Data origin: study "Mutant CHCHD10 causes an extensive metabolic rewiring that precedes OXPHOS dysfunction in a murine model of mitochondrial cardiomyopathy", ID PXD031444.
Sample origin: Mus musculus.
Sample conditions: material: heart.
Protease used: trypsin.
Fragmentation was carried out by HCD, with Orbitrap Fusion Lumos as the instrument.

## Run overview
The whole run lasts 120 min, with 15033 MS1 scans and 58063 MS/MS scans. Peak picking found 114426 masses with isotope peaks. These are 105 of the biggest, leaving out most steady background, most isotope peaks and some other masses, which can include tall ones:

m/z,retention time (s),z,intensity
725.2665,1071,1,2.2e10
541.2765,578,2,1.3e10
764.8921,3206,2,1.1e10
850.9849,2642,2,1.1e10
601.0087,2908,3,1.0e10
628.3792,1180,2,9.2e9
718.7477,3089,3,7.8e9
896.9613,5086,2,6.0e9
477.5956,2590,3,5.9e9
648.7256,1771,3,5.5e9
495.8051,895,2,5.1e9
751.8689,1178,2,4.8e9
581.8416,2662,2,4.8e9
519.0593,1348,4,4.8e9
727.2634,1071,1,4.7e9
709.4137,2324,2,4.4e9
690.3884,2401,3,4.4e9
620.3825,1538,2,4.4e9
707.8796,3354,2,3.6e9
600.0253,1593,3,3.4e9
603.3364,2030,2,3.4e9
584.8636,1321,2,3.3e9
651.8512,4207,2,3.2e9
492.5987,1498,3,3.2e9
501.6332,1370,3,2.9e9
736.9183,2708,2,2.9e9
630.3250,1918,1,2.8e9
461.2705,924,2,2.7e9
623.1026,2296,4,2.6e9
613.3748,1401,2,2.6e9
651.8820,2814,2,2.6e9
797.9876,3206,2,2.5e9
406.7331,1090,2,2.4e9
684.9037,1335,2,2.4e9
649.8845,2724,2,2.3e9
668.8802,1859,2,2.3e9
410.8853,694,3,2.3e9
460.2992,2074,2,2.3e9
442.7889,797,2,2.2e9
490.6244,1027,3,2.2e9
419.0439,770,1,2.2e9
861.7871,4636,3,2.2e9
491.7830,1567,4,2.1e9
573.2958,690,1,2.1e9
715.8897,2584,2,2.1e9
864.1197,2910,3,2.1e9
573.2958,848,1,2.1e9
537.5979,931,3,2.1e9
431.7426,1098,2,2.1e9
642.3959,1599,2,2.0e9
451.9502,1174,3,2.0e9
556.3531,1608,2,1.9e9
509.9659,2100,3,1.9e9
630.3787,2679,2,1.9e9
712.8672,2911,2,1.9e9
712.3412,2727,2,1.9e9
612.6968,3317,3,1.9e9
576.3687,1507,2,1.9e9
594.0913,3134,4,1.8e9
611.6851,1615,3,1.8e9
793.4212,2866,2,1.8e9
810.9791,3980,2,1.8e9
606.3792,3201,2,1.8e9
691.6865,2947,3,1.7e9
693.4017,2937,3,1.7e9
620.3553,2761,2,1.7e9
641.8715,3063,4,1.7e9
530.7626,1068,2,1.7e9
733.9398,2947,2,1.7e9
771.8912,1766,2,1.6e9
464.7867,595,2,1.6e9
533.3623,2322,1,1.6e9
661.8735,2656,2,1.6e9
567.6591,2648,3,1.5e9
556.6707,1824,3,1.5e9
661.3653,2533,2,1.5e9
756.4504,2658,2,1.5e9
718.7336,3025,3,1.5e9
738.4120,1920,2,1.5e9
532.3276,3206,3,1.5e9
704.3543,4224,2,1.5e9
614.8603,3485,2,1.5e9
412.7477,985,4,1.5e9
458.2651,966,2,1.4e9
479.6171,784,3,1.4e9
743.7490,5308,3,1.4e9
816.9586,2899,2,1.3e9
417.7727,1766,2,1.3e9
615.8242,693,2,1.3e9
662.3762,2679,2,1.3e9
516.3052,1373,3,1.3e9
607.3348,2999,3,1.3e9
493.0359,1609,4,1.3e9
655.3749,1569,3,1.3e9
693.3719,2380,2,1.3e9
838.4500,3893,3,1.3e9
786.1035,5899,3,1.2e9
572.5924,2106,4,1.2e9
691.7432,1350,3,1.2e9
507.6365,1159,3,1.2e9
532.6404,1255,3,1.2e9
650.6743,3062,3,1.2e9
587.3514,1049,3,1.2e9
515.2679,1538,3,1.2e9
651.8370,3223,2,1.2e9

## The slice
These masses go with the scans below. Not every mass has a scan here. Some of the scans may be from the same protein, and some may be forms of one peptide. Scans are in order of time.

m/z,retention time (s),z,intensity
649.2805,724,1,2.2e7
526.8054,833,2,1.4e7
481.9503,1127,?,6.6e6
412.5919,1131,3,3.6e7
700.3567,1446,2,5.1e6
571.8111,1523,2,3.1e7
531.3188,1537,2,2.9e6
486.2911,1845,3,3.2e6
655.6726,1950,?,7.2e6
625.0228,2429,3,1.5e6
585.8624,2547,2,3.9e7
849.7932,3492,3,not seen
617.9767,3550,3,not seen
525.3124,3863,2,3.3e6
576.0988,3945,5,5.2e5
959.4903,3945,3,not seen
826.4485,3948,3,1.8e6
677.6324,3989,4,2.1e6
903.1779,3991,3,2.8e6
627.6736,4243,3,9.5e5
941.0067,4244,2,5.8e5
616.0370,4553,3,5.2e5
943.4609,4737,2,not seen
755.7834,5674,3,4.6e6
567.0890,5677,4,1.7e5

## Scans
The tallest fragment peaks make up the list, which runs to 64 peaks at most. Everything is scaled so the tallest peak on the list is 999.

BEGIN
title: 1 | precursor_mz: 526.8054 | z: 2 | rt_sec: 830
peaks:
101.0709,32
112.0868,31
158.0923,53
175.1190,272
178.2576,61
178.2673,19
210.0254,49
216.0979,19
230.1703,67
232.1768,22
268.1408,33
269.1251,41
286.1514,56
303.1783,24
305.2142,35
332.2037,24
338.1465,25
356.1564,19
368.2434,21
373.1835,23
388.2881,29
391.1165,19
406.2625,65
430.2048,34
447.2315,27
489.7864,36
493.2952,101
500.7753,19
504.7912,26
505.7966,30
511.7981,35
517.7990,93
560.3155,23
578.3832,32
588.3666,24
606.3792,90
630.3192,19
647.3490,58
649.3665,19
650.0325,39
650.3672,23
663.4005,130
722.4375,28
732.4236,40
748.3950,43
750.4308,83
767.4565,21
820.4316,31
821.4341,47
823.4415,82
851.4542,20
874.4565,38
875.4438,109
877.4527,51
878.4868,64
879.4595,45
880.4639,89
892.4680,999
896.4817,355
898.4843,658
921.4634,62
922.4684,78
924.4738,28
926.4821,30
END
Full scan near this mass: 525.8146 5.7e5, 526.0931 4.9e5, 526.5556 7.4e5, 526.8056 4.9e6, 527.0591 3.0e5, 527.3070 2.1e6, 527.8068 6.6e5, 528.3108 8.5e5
Peptide: (tmtpro)-TSLGSQR
Est. probability: 99%
Protein: Junctophilin-2 (Jph2, Q9ET78)
What each peak is: 101.0709 = imm. Q | 112.0868 = imm. R-NH3 | 158.0923 = y1-NH3 | 175.1190 = y1 | 286.1514 = y2-NH3 | 303.1783 = y2 | 305.2142 = cleaved tag | 373.1835 = y3-NH3 | 406.2625 = b1 | 430.2048 = y4-NH3 | 447.2315 = y4 | 493.2952 = b2 | 517.7990 = prec-H2O²⁺ | 560.3155 = y5 | 578.3832 = a3 | 588.3666 = b3-H2O | 606.3792 = b3 | 630.3192 = y6-NH3 | 647.3490 = y6 | 663.4005 = b4 | 722.4375 = a5 | 732.4236 = b5-H2O | 750.4308 = b5 | 878.4868 = b6

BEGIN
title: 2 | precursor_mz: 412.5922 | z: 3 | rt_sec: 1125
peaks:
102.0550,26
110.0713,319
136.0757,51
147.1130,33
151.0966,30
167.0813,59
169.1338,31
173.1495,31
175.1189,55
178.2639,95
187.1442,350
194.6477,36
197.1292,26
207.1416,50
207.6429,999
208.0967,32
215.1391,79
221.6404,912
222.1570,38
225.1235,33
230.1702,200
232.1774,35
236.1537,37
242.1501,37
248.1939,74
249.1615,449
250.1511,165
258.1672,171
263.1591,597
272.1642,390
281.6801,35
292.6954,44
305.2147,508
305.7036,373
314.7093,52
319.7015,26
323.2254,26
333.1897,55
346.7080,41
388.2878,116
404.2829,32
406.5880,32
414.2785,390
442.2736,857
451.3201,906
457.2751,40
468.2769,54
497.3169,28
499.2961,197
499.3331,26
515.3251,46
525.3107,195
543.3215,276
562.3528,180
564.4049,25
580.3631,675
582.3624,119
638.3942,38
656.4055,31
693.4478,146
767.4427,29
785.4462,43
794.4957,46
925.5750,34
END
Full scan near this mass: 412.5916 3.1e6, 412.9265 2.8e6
Peptide: QLLSTLEK(tmtpro)
Est. probability: 90%
Protein: Myosin-14 (Myh14, Q6URW6)
What each peak is: 102.0550 = imm. E | 225.1235 = b2-NH3 | 242.1501 = b2 | 281.6801 = y2-H2O²⁺ | 305.2147 = cleaved tag | 406.5880 = prec-H2O³⁺ | 451.3201 = y1 | 562.3528 = y2-H2O | 580.3631 = y2 | 638.3942 = b6-H2O | 656.4055 = b6 | 693.4478 = y3 | 785.4462 = b7 | 794.4957 = y4

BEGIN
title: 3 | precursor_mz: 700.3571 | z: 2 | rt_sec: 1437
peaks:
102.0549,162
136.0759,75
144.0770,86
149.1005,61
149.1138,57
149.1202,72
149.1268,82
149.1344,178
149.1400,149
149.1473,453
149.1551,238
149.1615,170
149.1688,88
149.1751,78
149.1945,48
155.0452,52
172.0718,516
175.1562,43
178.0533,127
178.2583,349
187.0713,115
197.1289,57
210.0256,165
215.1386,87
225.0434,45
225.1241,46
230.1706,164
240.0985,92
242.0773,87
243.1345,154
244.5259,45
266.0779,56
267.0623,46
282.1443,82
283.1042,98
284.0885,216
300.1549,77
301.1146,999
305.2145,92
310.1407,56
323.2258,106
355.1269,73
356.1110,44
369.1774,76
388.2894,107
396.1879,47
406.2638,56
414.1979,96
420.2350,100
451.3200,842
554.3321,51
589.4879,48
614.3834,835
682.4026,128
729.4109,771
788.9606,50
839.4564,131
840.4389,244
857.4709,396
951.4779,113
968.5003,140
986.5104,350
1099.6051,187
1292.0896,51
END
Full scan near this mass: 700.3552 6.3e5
Peptide: NGELEQDYK(tmtpro)
Est. probability: 99%
Protein: Ig gamma-3 chain C region (P03987)
What each peak is: 102.0549 = imm. E | 136.0759 = imm. Y | 144.0770 = a2 | 155.0452 = b2-NH3 | 172.0718 = b2 | 187.0713 = int GE | 215.1386 = int EL-CO | 225.1241 = int EL-H2O | 243.1345 = int EL | 282.1443 = int GEL-H2O | 283.1042 = b3-H2O | 284.0885 = b3-NH3 | 300.1549 = int GEL | 301.1146 = b3 | 305.2145 = cleaved tag | 396.1879 = b4-H2O | 414.1979 = b4 | 420.2350 = y4-H2O²⁺ | 451.3200 = y1 | 614.3834 = y2 | 729.4109 = y3 | 839.4564 = y4-H2O | 840.4389 = y4-NH3 | 857.4709 = y4 | 968.5003 = y5-H2O | 986.5104 = y5 | 1099.6051 = y6

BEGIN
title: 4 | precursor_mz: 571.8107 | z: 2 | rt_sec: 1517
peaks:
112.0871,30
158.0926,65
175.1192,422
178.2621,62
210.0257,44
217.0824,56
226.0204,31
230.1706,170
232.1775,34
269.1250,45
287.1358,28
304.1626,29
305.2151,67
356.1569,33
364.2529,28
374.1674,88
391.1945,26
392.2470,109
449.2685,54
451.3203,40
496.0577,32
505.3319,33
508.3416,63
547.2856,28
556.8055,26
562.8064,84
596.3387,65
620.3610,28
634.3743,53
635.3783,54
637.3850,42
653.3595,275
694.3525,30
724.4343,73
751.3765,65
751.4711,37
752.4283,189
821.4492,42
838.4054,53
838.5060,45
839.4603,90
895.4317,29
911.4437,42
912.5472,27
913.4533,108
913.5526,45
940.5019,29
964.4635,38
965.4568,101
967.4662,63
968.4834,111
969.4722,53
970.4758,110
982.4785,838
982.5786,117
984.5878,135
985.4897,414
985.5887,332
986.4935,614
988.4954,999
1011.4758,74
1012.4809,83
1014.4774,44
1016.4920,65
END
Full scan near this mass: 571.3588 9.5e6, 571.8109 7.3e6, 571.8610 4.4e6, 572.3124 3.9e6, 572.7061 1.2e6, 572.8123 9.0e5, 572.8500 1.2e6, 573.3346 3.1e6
Peptide: (tmtpro)-SGFGVSER
Est. probability: 99%
Protein: Junctophilin-2 (Jph2, Q9ET78)
What each peak is: 112.0871 = imm. R-NH3 | 158.0926 = y1-NH3 | 175.1192 = y1 | 287.1358 = y2-NH3 | 304.1626 = y2 | 305.2151 = cleaved tag | 364.2529 = a1 | 374.1674 = y3-NH3 | 391.1945 = y3 | 392.2470 = b1 | 449.2685 = b2 | 547.2856 = y5 | 562.8064 = prec-H2O²⁺ | 596.3387 = b3 | 653.3595 = b4 | 694.3525 = y6 | 724.4343 = a5 | 751.3765 = y7 | 752.4283 = b5 | 821.4492 = b6-H2O | 839.4603 = b6

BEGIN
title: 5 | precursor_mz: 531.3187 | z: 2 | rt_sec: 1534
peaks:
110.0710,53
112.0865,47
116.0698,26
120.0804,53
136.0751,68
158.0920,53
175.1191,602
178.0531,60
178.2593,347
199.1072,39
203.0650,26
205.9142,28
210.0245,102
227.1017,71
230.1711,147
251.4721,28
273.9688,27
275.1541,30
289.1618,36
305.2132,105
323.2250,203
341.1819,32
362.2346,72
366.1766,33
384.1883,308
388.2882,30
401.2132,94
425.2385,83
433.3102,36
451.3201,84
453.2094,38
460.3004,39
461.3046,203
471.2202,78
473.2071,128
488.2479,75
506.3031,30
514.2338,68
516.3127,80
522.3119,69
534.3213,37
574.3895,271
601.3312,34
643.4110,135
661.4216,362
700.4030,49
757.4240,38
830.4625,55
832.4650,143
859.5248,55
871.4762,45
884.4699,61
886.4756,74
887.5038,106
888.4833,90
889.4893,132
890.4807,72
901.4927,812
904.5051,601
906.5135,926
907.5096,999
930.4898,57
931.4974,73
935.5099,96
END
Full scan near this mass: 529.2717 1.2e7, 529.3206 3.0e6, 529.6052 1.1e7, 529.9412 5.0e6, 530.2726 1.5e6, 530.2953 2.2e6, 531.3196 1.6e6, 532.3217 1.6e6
Peptide: (tmtpro)-GVLSPER
Est. probability: 85%
Runners-up: (tmtpro)-GVISPER [10%]
Leucine and isoleucine cannot be told apart here.
Protein: Inositol hexakisphosphate and diphosphoinositol-pentakisphosphate kinase 2 (Ppip5k2, Q6ZQB6) (or a close relative)
What each peak is for the leading candidate: 112.0865 = imm. R-NH3 | 158.0920 = y1-NH3 | 175.1191 = y1 | 305.2132 = cleaved tag | 362.2346 = b1 | 384.1883 = y3-NH3 | 401.2132 = y3 | 433.3102 = a2 | 461.3046 = b2 | 471.2202 = y4-NH3 | 488.2479 = y4 | 522.3119 = prec-H2O²⁺ | 574.3895 = b3 | 601.3312 = y5 | 643.4110 = b4-H2O | 661.4216 = b4 | 700.4030 = y6

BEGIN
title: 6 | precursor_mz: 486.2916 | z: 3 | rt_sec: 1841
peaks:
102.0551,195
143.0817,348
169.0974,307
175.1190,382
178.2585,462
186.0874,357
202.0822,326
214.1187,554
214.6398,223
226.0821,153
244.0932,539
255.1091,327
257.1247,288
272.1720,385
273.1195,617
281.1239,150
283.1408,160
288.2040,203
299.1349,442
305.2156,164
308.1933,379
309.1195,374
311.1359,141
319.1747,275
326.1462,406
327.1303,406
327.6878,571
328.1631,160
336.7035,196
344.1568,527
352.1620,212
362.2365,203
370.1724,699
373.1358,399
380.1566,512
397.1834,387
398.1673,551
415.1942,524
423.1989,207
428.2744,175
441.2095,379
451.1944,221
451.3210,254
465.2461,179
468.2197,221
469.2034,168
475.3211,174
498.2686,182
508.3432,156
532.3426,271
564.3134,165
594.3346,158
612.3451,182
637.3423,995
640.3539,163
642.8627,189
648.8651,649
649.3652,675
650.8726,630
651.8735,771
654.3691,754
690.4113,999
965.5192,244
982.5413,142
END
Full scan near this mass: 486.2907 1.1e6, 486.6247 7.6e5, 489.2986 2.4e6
Peptide: (tmtpro)-GLGTGLPERPR
Est. probability: 99%
Protein: Junctophilin-2 (Jph2, Q9ET78)
What each peak is: 102.0551 = imm. E | 175.1190 = y1 | 214.6398 = y3²⁺ | 272.1720 = y2 | 305.2156 = cleaved tag | 319.1747 = y5-NH3²⁺ | 327.6878 = y5²⁺ | 362.2365 = b1 | 428.2744 = y3 | 475.3211 = b2 | 532.3426 = b3 | 637.3423 = y5-NH3 | 654.3691 = y5 | 690.4113 = b5 | 965.5192 = y9-NH3 | 982.5413 = y9

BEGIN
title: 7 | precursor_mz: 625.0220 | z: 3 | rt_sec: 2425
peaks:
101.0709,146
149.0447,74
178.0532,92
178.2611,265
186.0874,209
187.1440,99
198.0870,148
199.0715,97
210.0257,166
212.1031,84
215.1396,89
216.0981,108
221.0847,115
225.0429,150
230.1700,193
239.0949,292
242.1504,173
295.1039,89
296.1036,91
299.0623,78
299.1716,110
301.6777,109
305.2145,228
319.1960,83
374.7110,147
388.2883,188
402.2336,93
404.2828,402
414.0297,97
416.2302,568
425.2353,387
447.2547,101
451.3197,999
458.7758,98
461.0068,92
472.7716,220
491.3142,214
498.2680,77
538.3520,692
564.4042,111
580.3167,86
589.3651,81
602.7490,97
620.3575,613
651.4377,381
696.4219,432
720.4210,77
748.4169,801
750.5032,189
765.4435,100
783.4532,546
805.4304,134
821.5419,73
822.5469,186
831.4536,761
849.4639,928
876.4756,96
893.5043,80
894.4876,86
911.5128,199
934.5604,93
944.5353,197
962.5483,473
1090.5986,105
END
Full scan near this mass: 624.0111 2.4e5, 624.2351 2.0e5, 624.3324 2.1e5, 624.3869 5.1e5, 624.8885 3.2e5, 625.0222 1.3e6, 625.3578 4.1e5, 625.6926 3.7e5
Peptide: (tmtpro)-VSEQTLQSASSK(tmtpro)
Est. probability: 99%
Protein: Synaptojanin-1 (Synj1, Q8CHC4)
What each peak is: 101.0709 = imm. Q | 187.1440 = int TL-CO | 198.0870 = int QS-H2O | 215.1396 = int TL | 216.0981 = int QS | 242.1504 = int LQ | 305.2145 = cleaved tag | 404.2828 = b1 | 447.2547 = y6-H2O²⁺ | 451.3197 = y1 | 491.3142 = b2 | 538.3520 = y2 | 620.3575 = b3 | 696.4219 = y4 | 720.4210 = a4 | 748.4169 = b4 | 765.4435 = y5-H2O | 783.4532 = y5 | 831.4536 = b5-H2O | 849.4639 = b5 | 893.5043 = y6-H2O | 894.4876 = y6-NH3 | 911.5128 = y6 | 944.5353 = b6-H2O | 962.5483 = b6 | 1090.5986 = b7

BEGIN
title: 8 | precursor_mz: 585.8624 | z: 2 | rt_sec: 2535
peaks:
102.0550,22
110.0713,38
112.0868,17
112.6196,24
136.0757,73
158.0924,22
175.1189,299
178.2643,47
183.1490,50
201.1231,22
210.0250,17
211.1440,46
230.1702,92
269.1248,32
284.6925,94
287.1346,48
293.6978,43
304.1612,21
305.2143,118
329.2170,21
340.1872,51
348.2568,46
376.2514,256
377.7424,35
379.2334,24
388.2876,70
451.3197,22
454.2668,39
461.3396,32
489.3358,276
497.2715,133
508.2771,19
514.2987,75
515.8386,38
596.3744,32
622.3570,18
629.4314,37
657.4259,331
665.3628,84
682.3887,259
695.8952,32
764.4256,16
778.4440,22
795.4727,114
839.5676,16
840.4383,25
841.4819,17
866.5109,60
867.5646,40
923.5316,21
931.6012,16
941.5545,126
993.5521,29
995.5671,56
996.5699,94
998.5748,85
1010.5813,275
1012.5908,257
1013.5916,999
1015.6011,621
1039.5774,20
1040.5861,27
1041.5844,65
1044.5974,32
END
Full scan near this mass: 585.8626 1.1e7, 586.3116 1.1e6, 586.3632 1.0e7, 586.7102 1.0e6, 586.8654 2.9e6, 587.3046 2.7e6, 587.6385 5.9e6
Peptide: (tmtpro)-ALPAPIER
Est. probability: 95%
Protein: Ig gamma-3 chain C region (P03987)
What each peak is: 102.0550 = imm. E | 112.0868 = imm. R-NH3 | 158.0924 = y1-NH3 | 175.1189 = y1 | 287.1346 = y2-NH3 | 304.1612 = y2 | 305.2143 = cleaved tag | 340.1872 = int PIE | 348.2568 = a1 | 376.2514 = b1 | 379.2334 = int LPAP | 461.3396 = a2 | 489.3358 = b2 | 497.2715 = y4-NH3 | 508.2771 = int PAPIE | 514.2987 = y4 | 629.4314 = a4 | 657.4259 = b4 | 665.3628 = y6-NH3 | 682.3887 = y6 | 778.4440 = y7-NH3 | 795.4727 = y7 | 839.5676 = a6 | 867.5646 = b6

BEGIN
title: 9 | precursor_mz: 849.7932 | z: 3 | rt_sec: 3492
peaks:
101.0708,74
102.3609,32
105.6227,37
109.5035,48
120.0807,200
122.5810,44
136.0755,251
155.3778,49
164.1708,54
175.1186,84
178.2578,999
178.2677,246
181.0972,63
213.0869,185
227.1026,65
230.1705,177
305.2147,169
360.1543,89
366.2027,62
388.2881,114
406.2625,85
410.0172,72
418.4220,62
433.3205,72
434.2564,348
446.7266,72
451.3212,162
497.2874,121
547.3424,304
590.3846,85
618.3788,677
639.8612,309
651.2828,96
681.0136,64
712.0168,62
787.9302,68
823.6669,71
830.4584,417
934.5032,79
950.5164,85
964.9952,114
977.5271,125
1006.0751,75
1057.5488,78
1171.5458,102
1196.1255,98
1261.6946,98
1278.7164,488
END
Peptide: (tmtpro)-ELAPDFYQPGPEYQK(tmtpro)R via the M+1 peak
Est. probability: 90%
Protein: Junctophilin-2 (Jph2, Q9ET78)
What each peak is: 101.0708 = imm. Q | 120.0807 = imm. F | 136.0755 = imm. Y | 175.1186 = y1 | 213.0869 = int PD | 227.1026 = int PE | 305.2147 = cleaved tag | 360.1543 = int PDF | 406.2625 = a1 | 434.2564 = b1 | 547.3424 = b2 | 590.3846 = a3 | 618.3788 = b3 | 639.8612 = y8²⁺ | 830.4584 = b5 | 964.9952 = y13²⁺ | 977.5271 = b6 | 1261.6946 = y8-NH3 | 1278.7164 = y8

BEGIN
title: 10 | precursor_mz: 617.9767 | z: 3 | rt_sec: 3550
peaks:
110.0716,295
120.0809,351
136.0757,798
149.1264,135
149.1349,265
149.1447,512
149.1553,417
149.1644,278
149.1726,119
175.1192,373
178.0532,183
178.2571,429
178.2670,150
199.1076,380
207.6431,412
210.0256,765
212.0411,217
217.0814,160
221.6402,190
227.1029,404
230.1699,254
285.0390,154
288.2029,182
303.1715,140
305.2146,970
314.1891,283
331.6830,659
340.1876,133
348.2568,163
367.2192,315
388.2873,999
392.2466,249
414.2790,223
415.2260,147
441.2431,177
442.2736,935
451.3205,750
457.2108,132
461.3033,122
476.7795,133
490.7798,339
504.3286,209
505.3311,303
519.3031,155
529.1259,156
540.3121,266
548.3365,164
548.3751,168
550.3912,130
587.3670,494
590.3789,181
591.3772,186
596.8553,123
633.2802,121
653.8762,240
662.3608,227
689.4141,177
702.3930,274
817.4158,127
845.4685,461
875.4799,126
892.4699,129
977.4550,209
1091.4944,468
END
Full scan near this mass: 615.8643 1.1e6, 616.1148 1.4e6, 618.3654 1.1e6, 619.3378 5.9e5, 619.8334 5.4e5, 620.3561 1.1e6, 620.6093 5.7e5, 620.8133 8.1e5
Peptide: (tmtpro)-HYGVNC(cam)DDWLLR
Est. probability: 99%
Protein: Synaptojanin-1 (Synj1, Q8CHC4)
What each peak is: 110.0716 = imm. H | 136.0757 = imm. Y | 175.1192 = y1 | 221.6402 = b1²⁺ | 288.2029 = y2 | 303.1715 = b2²⁺ | 305.2146 = cleaved tag | 331.6830 = b3²⁺ | 414.2790 = a1 | 442.2736 = b1 | 587.3670 = y4 | 633.2802 = b8²⁺ | 662.3608 = b3 | 702.3930 = y5 | 817.4158 = y6 | 977.4550 = y7 | 1091.4944 = y8

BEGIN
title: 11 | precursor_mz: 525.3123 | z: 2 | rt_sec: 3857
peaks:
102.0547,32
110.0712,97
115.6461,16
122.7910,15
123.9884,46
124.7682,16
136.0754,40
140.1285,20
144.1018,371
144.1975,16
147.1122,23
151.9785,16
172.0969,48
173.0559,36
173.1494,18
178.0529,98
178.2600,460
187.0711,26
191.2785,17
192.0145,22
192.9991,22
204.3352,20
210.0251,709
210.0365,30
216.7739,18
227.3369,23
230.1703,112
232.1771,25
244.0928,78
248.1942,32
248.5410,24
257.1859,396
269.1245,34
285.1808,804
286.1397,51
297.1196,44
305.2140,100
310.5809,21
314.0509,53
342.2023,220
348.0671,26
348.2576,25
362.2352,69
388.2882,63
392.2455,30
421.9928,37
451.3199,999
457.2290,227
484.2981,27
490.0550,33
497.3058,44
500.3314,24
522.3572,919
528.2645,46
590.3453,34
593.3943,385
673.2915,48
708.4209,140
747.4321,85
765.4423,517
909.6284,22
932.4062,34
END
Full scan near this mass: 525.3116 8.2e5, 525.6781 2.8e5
Peptide: LDLDAAK(tmtpro)
Est. probability: 90%
Protein: Endophilin-B1 (Sh3glb1, Q9JK48)
What each peak is: 305.2140 = cleaved tag | 342.2023 = b3 | 451.3199 = y1 | 457.2290 = b4 | 522.3572 = y2 | 528.2645 = b5 | 593.3943 = y3 | 708.4209 = y4

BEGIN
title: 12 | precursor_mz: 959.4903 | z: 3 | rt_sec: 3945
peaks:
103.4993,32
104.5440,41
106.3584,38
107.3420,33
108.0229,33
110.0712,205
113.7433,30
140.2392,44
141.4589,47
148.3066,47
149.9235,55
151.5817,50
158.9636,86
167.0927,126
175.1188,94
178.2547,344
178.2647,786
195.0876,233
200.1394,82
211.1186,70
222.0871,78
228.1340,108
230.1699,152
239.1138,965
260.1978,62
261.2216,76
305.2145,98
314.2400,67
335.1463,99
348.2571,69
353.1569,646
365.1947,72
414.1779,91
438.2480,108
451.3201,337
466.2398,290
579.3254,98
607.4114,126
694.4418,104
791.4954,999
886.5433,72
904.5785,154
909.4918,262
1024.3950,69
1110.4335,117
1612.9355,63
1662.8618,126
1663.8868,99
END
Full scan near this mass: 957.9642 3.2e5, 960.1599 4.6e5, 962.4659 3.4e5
Peptide: THNILFSTDYETHEFHLPSGVK(tmtpro)
Est. probability: 90%
Protein: Beta-sarcoglycan (Sgcb, P82349)
What each peak is: 110.0712 = imm. H | 200.1394 = int NI-CO | 211.1186 = a2 | 228.1340 = int NI | 239.1138 = b2 | 305.2145 = cleaved tag | 335.1463 = b3-H2O | 353.1569 = b3 | 365.1947 = int HNI | 414.1779 = int HEF | 438.2480 = a4 | 451.3201 = y1 | 466.2398 = b4 | 579.3254 = b5 | 607.4114 = y3 | 694.4418 = y4 | 791.4954 = y5 | 904.5785 = y6

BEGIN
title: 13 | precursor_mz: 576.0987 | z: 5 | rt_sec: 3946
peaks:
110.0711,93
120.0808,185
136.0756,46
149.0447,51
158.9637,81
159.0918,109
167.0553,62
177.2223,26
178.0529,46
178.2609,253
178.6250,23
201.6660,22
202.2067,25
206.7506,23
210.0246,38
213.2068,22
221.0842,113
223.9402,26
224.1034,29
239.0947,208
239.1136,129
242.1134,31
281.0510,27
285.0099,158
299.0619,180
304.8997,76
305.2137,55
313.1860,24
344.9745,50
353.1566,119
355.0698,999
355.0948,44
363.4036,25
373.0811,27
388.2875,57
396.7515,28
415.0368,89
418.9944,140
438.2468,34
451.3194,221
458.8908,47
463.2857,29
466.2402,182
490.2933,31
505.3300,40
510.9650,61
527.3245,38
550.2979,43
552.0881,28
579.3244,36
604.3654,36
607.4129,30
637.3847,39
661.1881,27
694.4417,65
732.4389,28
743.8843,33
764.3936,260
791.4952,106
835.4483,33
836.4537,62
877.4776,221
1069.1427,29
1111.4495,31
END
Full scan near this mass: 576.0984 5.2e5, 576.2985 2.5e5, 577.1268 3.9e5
The same neutral mass as scan 12, at another charge and at about the same time. Recurring here: that scan's b2, b3, b4, b5, y1, y3, y4 and y5.
Peptide: THNILFSTDYETHEFHLPSGVK(tmtpro)
Est. probability: 90%
Protein: Beta-sarcoglycan (Sgcb, P82349)
What each peak is: 110.0711 = imm. H | 120.0808 = imm. F | 136.0756 = imm. Y | 224.1034 = int PSG-H2O | 239.1136 = b2 | 242.1134 = int PSG | 305.2137 = cleaved tag | 353.1566 = b3 | 438.2468 = a4 | 451.3194 = y1 | 466.2402 = b4 | 579.3244 = b5 | 607.4129 = y3 | 694.4417 = y4 | 791.4952 = y5

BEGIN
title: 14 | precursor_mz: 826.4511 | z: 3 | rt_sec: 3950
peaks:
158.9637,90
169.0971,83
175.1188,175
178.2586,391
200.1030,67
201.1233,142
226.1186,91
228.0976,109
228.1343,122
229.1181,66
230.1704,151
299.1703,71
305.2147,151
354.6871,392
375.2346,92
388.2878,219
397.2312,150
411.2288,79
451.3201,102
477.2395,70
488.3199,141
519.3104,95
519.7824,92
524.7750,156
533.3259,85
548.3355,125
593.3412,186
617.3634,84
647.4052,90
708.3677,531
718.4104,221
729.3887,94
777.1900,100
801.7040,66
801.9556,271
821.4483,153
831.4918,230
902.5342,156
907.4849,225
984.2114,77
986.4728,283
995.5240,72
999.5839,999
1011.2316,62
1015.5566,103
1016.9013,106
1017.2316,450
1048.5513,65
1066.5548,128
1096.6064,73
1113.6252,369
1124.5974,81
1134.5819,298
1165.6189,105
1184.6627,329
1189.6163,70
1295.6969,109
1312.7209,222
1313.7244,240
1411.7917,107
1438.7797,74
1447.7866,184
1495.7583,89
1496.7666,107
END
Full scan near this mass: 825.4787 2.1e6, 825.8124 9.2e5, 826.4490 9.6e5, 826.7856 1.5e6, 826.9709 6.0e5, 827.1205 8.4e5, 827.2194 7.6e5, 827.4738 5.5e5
Peptide: C(cam)K(tmtpro)DISSAVQANPALTELSLR
Est. probability: 99%
Protein: Ribonuclease inhibitor (Rnh1, Q91VI7)
What each peak is: 169.0971 = int PA | 175.1188 = y1 | 200.1030 = int QA | 201.1233 = int IS | 228.1343 = int VQ | 229.1181 = int DI | 299.1703 = int AVQ | 305.2147 = cleaved tag | 354.6871 = b3²⁺ | 375.2346 = y3 | 411.2288 = b4²⁺ | 488.3199 = y4 | 524.7750 = b7-H2O²⁺ | 548.3355 = int K(tmtpro)D | 593.3412 = b2 | 617.3634 = y5 | 708.3677 = b3 | 718.4104 = y6 | 821.4483 = b4 | 831.4918 = y7 | 902.5342 = y8 | 995.5240 = b6 | 999.5839 = y9 | 1048.5513 = b7-H2O | 1066.5548 = b7 | 1096.6064 = y10-NH3 | 1113.6252 = y10 | 1165.6189 = b8 | 1184.6627 = y11 | 1295.6969 = y12-NH3 | 1312.7209 = y12 | 1313.7244 = y12 13C | 1411.7917 = y13

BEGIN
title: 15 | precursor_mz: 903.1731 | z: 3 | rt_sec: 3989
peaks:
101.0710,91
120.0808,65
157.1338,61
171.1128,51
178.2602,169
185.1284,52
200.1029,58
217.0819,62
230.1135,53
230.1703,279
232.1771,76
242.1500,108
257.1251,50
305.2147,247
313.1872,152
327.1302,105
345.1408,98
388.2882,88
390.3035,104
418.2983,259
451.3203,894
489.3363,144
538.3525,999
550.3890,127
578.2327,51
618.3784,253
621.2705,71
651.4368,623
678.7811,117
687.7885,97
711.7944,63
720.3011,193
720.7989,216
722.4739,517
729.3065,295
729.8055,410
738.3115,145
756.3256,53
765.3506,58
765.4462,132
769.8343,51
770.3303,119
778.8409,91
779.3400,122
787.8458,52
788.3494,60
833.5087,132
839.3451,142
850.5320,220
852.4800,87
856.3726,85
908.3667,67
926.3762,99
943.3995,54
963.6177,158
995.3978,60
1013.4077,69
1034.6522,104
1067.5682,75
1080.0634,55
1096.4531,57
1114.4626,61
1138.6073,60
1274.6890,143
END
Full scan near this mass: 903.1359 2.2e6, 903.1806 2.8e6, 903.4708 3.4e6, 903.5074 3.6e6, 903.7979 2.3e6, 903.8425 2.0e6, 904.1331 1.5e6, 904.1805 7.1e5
Peptide: (tmtpro)-LAEFSSQAAEEEEK(tmtpro)VK(tmtpro)
Est. probability: 99%
Protein: Myosin-14 (Myh14, Q6URW6)
What each peak is: 101.0710 = imm. Q | 120.0808 = imm. F | 305.2147 = cleaved tag | 390.3035 = a1 | 418.2983 = b1 | 451.3203 = y1 | 489.3363 = b2 | 550.3890 = y2 | 618.3784 = b3 | 765.4462 = b4 | 852.4800 = b5 | 1067.5682 = b7 | 1138.6073 = b8

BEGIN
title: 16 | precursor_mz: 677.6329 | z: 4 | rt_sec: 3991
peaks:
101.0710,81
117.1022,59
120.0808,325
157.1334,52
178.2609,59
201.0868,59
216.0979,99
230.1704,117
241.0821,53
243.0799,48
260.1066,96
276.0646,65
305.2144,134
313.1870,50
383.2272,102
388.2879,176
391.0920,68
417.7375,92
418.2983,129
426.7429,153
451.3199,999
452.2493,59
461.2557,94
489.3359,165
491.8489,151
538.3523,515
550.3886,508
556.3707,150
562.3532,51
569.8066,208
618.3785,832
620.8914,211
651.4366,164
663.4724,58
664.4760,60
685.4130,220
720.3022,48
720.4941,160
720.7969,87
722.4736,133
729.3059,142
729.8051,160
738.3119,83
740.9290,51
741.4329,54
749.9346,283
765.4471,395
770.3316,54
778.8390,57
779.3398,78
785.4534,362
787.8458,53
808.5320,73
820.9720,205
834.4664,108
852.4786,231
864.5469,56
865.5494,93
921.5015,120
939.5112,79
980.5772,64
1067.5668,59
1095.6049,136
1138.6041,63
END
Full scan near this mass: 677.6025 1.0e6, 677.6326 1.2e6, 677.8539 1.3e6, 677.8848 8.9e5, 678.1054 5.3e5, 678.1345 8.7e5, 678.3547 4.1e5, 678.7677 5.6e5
Same neutral mass as scan 15, at another charge and at about the same time. The peaks in common include that scan's b2, b3, b4, b5, b7, b8, y1 and y2.
Peptide: (tmtpro)-LAEFSSQAAEEEEK(tmtpro)VK(tmtpro)
Est. probability: 99%
Protein: Myosin-14 (Myh14, Q6URW6)
What each peak is: 101.0710 = imm. Q | 120.0808 = imm. F | 201.0868 = int AE | 216.0979 = int SQ | 305.2144 = cleaved tag | 418.2983 = b1 | 451.3199 = y1 | 489.3359 = b2 | 491.8489 = y3²⁺ | 550.3886 = y2 | 556.3707 = y4²⁺ | 562.3532 = int EK(tmtpro) | 618.3785 = b3 | 620.8914 = y5²⁺ | 685.4130 = y6²⁺ | 740.9290 = y7-H2O²⁺ | 741.4329 = y7-H2O²⁺ 13C | 749.9346 = y7²⁺ | 765.4471 = b4 | 785.4534 = y8²⁺ | 820.9720 = y9²⁺ | 834.4664 = b5-H2O | 852.4786 = b5 | 921.5015 = b6-H2O | 939.5112 = b6 | 1067.5668 = b7 | 1138.6041 = b8

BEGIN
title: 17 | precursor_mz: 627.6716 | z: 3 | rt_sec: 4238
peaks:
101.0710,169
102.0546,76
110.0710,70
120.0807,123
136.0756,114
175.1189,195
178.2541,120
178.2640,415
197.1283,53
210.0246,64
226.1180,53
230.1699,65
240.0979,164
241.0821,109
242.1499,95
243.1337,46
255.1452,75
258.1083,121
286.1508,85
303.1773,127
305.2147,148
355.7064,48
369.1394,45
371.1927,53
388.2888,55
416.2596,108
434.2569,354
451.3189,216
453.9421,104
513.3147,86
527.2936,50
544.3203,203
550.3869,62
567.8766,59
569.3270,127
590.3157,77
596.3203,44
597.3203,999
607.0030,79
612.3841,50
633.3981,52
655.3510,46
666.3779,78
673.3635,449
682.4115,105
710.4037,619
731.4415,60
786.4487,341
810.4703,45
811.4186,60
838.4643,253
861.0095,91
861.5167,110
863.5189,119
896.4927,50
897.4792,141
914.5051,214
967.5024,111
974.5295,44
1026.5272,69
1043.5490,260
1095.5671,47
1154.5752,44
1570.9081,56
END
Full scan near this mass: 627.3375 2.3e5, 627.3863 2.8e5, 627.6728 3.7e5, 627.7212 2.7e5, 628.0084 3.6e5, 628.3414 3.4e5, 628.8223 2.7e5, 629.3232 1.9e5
Peptide: (tmtpro)-EYLQEQLEQLQR
Est. probability: 99%
Protein: NF-kappa-B essential modulator (Ikbkg, O88522)
What each peak is: 101.0710 = imm. Q | 102.0546 = imm. E | 136.0756 = imm. Y | 175.1189 = y1 | 240.0979 = int QE-H2O | 242.1499 = int LQ | 243.1337 = int LE | 258.1083 = int QE | 286.1508 = y2-NH3 | 303.1773 = y2 | 305.2147 = cleaved tag | 371.1927 = int LQE | 416.2596 = y3 | 434.2569 = b1 | 527.2936 = y4-NH3 | 544.3203 = y4 | 569.3270 = a2 | 597.3203 = b2 | 655.3510 = y5-H2O | 673.3635 = y5 | 682.4115 = a3 | 710.4037 = b3 | 786.4487 = y6 | 810.4703 = a4 | 838.4643 = b4 | 896.4927 = y7-H2O | 897.4792 = y7-NH3 | 914.5051 = y7 | 967.5024 = b5 | 1026.5272 = y8-NH3 | 1043.5490 = y8 | 1095.5671 = b6 | 1154.5752 = y9-NH3

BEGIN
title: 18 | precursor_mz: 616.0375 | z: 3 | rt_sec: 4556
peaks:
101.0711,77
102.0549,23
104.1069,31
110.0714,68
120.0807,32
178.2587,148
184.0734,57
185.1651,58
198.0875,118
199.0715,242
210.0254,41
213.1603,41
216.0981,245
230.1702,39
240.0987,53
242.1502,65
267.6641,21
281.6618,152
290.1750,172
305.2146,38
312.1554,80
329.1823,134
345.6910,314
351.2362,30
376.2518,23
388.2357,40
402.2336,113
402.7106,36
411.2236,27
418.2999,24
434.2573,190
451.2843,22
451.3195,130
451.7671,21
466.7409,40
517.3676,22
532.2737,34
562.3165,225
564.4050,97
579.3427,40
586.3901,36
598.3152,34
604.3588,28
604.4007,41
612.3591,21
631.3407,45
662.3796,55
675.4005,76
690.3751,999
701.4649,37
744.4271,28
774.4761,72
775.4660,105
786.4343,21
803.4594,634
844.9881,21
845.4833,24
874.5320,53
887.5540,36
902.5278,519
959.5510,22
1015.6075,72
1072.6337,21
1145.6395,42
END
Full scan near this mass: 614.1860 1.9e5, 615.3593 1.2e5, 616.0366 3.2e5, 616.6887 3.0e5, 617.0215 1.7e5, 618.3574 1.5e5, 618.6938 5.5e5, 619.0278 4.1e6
Peptide: (tmtpro)-ALDAVLEEHLK(tmtpro)
Est. probability: 90%
Protein: HEAT repeat-containing protein 1 (Heatr1, G3X9B1)
What each peak is: 102.0549 = imm. E | 110.0714 = imm. H | 305.2146 = cleaved tag | 351.2362 = y3²⁺ | 376.2518 = b1 | 451.3195 = y1 | 564.4050 = y2 | 604.3588 = b3 | 675.4005 = b4 | 701.4649 = y3 | 774.4761 = b5 | 887.5540 = b6 | 959.5510 = y5 | 1072.6337 = y6 | 1145.6395 = b8

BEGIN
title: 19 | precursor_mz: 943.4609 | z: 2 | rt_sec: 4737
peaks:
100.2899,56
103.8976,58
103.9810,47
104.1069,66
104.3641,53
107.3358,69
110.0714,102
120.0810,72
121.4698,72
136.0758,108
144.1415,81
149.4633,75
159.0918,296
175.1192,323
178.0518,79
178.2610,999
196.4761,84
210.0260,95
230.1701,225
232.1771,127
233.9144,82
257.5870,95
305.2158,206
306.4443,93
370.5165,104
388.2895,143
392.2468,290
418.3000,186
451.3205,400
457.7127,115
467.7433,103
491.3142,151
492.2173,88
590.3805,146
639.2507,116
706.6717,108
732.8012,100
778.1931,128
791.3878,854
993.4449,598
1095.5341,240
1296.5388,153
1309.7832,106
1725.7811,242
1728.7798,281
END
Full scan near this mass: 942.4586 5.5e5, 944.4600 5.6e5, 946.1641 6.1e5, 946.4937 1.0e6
Peptide: (tmtpro)-SVVGMDSDWLMGER
Est. probability: 99%
Protein: Endophilin-B1 (Sh3glb1, Q9JK48)
What each peak is: 159.0918 = imm. W | 175.1192 = y1 | 305.2158 = cleaved tag | 392.2468 = b1 | 491.3142 = b2 | 492.2173 = y4 | 590.3805 = b3 | 791.3878 = y6 | 993.4449 = y8 | 1095.5341 = b8 | 1296.5388 = y11

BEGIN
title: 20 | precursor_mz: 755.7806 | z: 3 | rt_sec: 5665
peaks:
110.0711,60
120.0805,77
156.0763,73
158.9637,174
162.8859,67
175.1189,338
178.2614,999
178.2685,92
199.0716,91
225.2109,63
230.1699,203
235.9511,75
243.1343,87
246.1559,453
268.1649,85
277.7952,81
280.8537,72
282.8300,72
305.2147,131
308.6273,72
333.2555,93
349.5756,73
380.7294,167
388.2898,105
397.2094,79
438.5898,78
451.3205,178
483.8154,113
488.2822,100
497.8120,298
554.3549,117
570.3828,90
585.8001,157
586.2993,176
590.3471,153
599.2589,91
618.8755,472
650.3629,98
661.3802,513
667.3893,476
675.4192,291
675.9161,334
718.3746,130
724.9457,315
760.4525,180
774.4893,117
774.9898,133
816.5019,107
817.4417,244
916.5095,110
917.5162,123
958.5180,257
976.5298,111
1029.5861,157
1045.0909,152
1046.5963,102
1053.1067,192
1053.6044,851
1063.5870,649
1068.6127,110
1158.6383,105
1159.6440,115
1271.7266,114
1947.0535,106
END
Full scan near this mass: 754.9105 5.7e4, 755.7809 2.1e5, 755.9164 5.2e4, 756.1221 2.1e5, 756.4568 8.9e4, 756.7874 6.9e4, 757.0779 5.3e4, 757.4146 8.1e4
Peptide: (tmtpro)-K(tmtpro)QELELVVTELEAR
Est. probability: 99%
Protein: Myosin-14 (Myh14, Q6URW6)
What each peak is: 175.1189 = y1 | 246.1559 = y2 | 305.2147 = cleaved tag | 488.2822 = y4 | 497.8120 = b3²⁺ | 554.3549 = b4²⁺ | 618.8755 = b5²⁺ | 675.4192 = b6²⁺ | 675.9161 = b6²⁺ 13C | 718.3746 = y6 | 724.9457 = b7²⁺ | 774.4893 = b8²⁺ | 774.9898 = b8²⁺ 13C | 816.5019 = b9-NH3²⁺ | 817.4417 = y7 | 916.5095 = y8 | 917.5162 = y8 13C | 1029.5861 = y9 | 1158.6383 = y10 | 1159.6440 = y10 13C | 1271.7266 = y11

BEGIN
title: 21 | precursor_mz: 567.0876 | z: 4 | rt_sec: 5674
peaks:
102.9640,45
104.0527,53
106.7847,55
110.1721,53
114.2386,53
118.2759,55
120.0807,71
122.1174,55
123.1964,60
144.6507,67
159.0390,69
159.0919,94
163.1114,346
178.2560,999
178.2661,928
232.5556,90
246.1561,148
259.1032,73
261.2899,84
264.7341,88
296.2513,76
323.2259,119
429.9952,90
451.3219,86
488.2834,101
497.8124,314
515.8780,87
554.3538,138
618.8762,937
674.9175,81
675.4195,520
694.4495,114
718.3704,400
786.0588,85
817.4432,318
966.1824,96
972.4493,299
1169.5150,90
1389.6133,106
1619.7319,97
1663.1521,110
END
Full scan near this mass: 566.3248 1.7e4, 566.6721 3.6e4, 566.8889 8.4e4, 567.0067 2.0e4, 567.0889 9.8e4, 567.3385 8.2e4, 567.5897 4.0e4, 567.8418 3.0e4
The same neutral mass as scan 20, in a different charge state and at about the same time. The peaks in common include that scan's b3²⁺, b4²⁺, b5²⁺, b6²⁺, y2, y4, y6 and y7.
Peptide: (tmtpro)-K(tmtpro)QELELVVTELEAR
Est. probability: 99%
Protein: Myosin-14 (Myh14, Q6URW6)
What each peak is: 246.1561 = y2 | 488.2834 = y4 | 497.8124 = b3²⁺ | 554.3538 = b4²⁺ | 618.8762 = b5²⁺ | 675.4195 = b6²⁺ | 718.3704 = y6 | 817.4432 = y7

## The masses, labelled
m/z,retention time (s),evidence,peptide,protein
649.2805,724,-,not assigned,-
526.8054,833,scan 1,(tmtpro)-TSLGSQR,Jph2
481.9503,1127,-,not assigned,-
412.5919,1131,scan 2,QLLSTLEK(tmtpro),Myh14
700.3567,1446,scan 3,NGELEQDYK(tmtpro),Ig gamma-3 chain C region (P03987)
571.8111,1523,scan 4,(tmtpro)-SGFGVSER,Jph2
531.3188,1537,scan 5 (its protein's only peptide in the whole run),(tmtpro)-GVLSPER,Ppip5k2 (or a close relative) (rests on one peptide)
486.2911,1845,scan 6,(tmtpro)-GLGTGLPERPR,Jph2
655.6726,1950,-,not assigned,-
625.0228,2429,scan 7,(tmtpro)-VSEQTLQSASSK(tmtpro),Synj1
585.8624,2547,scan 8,(tmtpro)-ALPAPIER,Ig gamma-3 chain C region (P03987)
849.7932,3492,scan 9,(tmtpro)-ELAPDFYQPGPEYQK(tmtpro)R via the M+1 peak,Jph2
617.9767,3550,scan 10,(tmtpro)-HYGVNC(cam)DDWLLR,Synj1
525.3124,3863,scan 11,LDLDAAK(tmtpro),Sh3glb1
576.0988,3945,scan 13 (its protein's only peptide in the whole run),THNILFSTDYETHEFHLPSGVK(tmtpro),Sgcb (rests on one peptide)
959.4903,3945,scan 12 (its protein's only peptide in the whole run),THNILFSTDYETHEFHLPSGVK(tmtpro),Sgcb (rests on one peptide)
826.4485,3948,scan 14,C(cam)K(tmtpro)DISSAVQANPALTELSLR,Rnh1
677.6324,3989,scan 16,(tmtpro)-LAEFSSQAAEEEEK(tmtpro)VK(tmtpro),Myh14
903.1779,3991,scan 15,(tmtpro)-LAEFSSQAAEEEEK(tmtpro)VK(tmtpro),Myh14
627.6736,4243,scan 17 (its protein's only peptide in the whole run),(tmtpro)-EYLQEQLEQLQR,Ikbkg (rests on one peptide)
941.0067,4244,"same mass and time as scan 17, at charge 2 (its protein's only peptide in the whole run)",(tmtpro)-EYLQEQLEQLQR,Ikbkg (rests on one peptide)
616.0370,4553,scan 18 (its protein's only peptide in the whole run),(tmtpro)-ALDAVLEEHLK(tmtpro),Heatr1 (rests on one peptide)
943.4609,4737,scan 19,(tmtpro)-SVVGMDSDWLMGER,Sh3glb1
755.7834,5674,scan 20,(tmtpro)-K(tmtpro)QELELVVTELEAR,Myh14
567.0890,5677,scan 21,(tmtpro)-K(tmtpro)QELELVVTELEAR,Myh14

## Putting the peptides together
- Scans 1, 4, 6 and 9: 4 peptides of Junctophilin-2 (Jph2, Q9ET78). These scans cover residues 230-236, 295-302, 415-430 and 450-460 of its 696 residues.
- Scans 2, 15, 16, 20 and 21: 3 peptides of Myosin-14 (Myh14, Q6URW6). These scans cover residues 938-951, 1029-1044 and 1462-1469 of its 2000 residues.
- Scans 3 and 8: 2 peptides of Ig gamma-3 chain C region (P03987). These scans cover residues 209-216 and 266-274 of its 398 residues.
- Scans 7 and 10: 2 peptides of Synaptojanin-1 (Synj1, Q8CHC4). These scans cover residues 170-181 and 504-515 of its 1574 residues.
- Scans 11 and 19: 2 peptides of Endophilin-B1 (Sh3glb1, Q9JK48). These scans cover residues 170-176 and 336-349 of its 365 residues.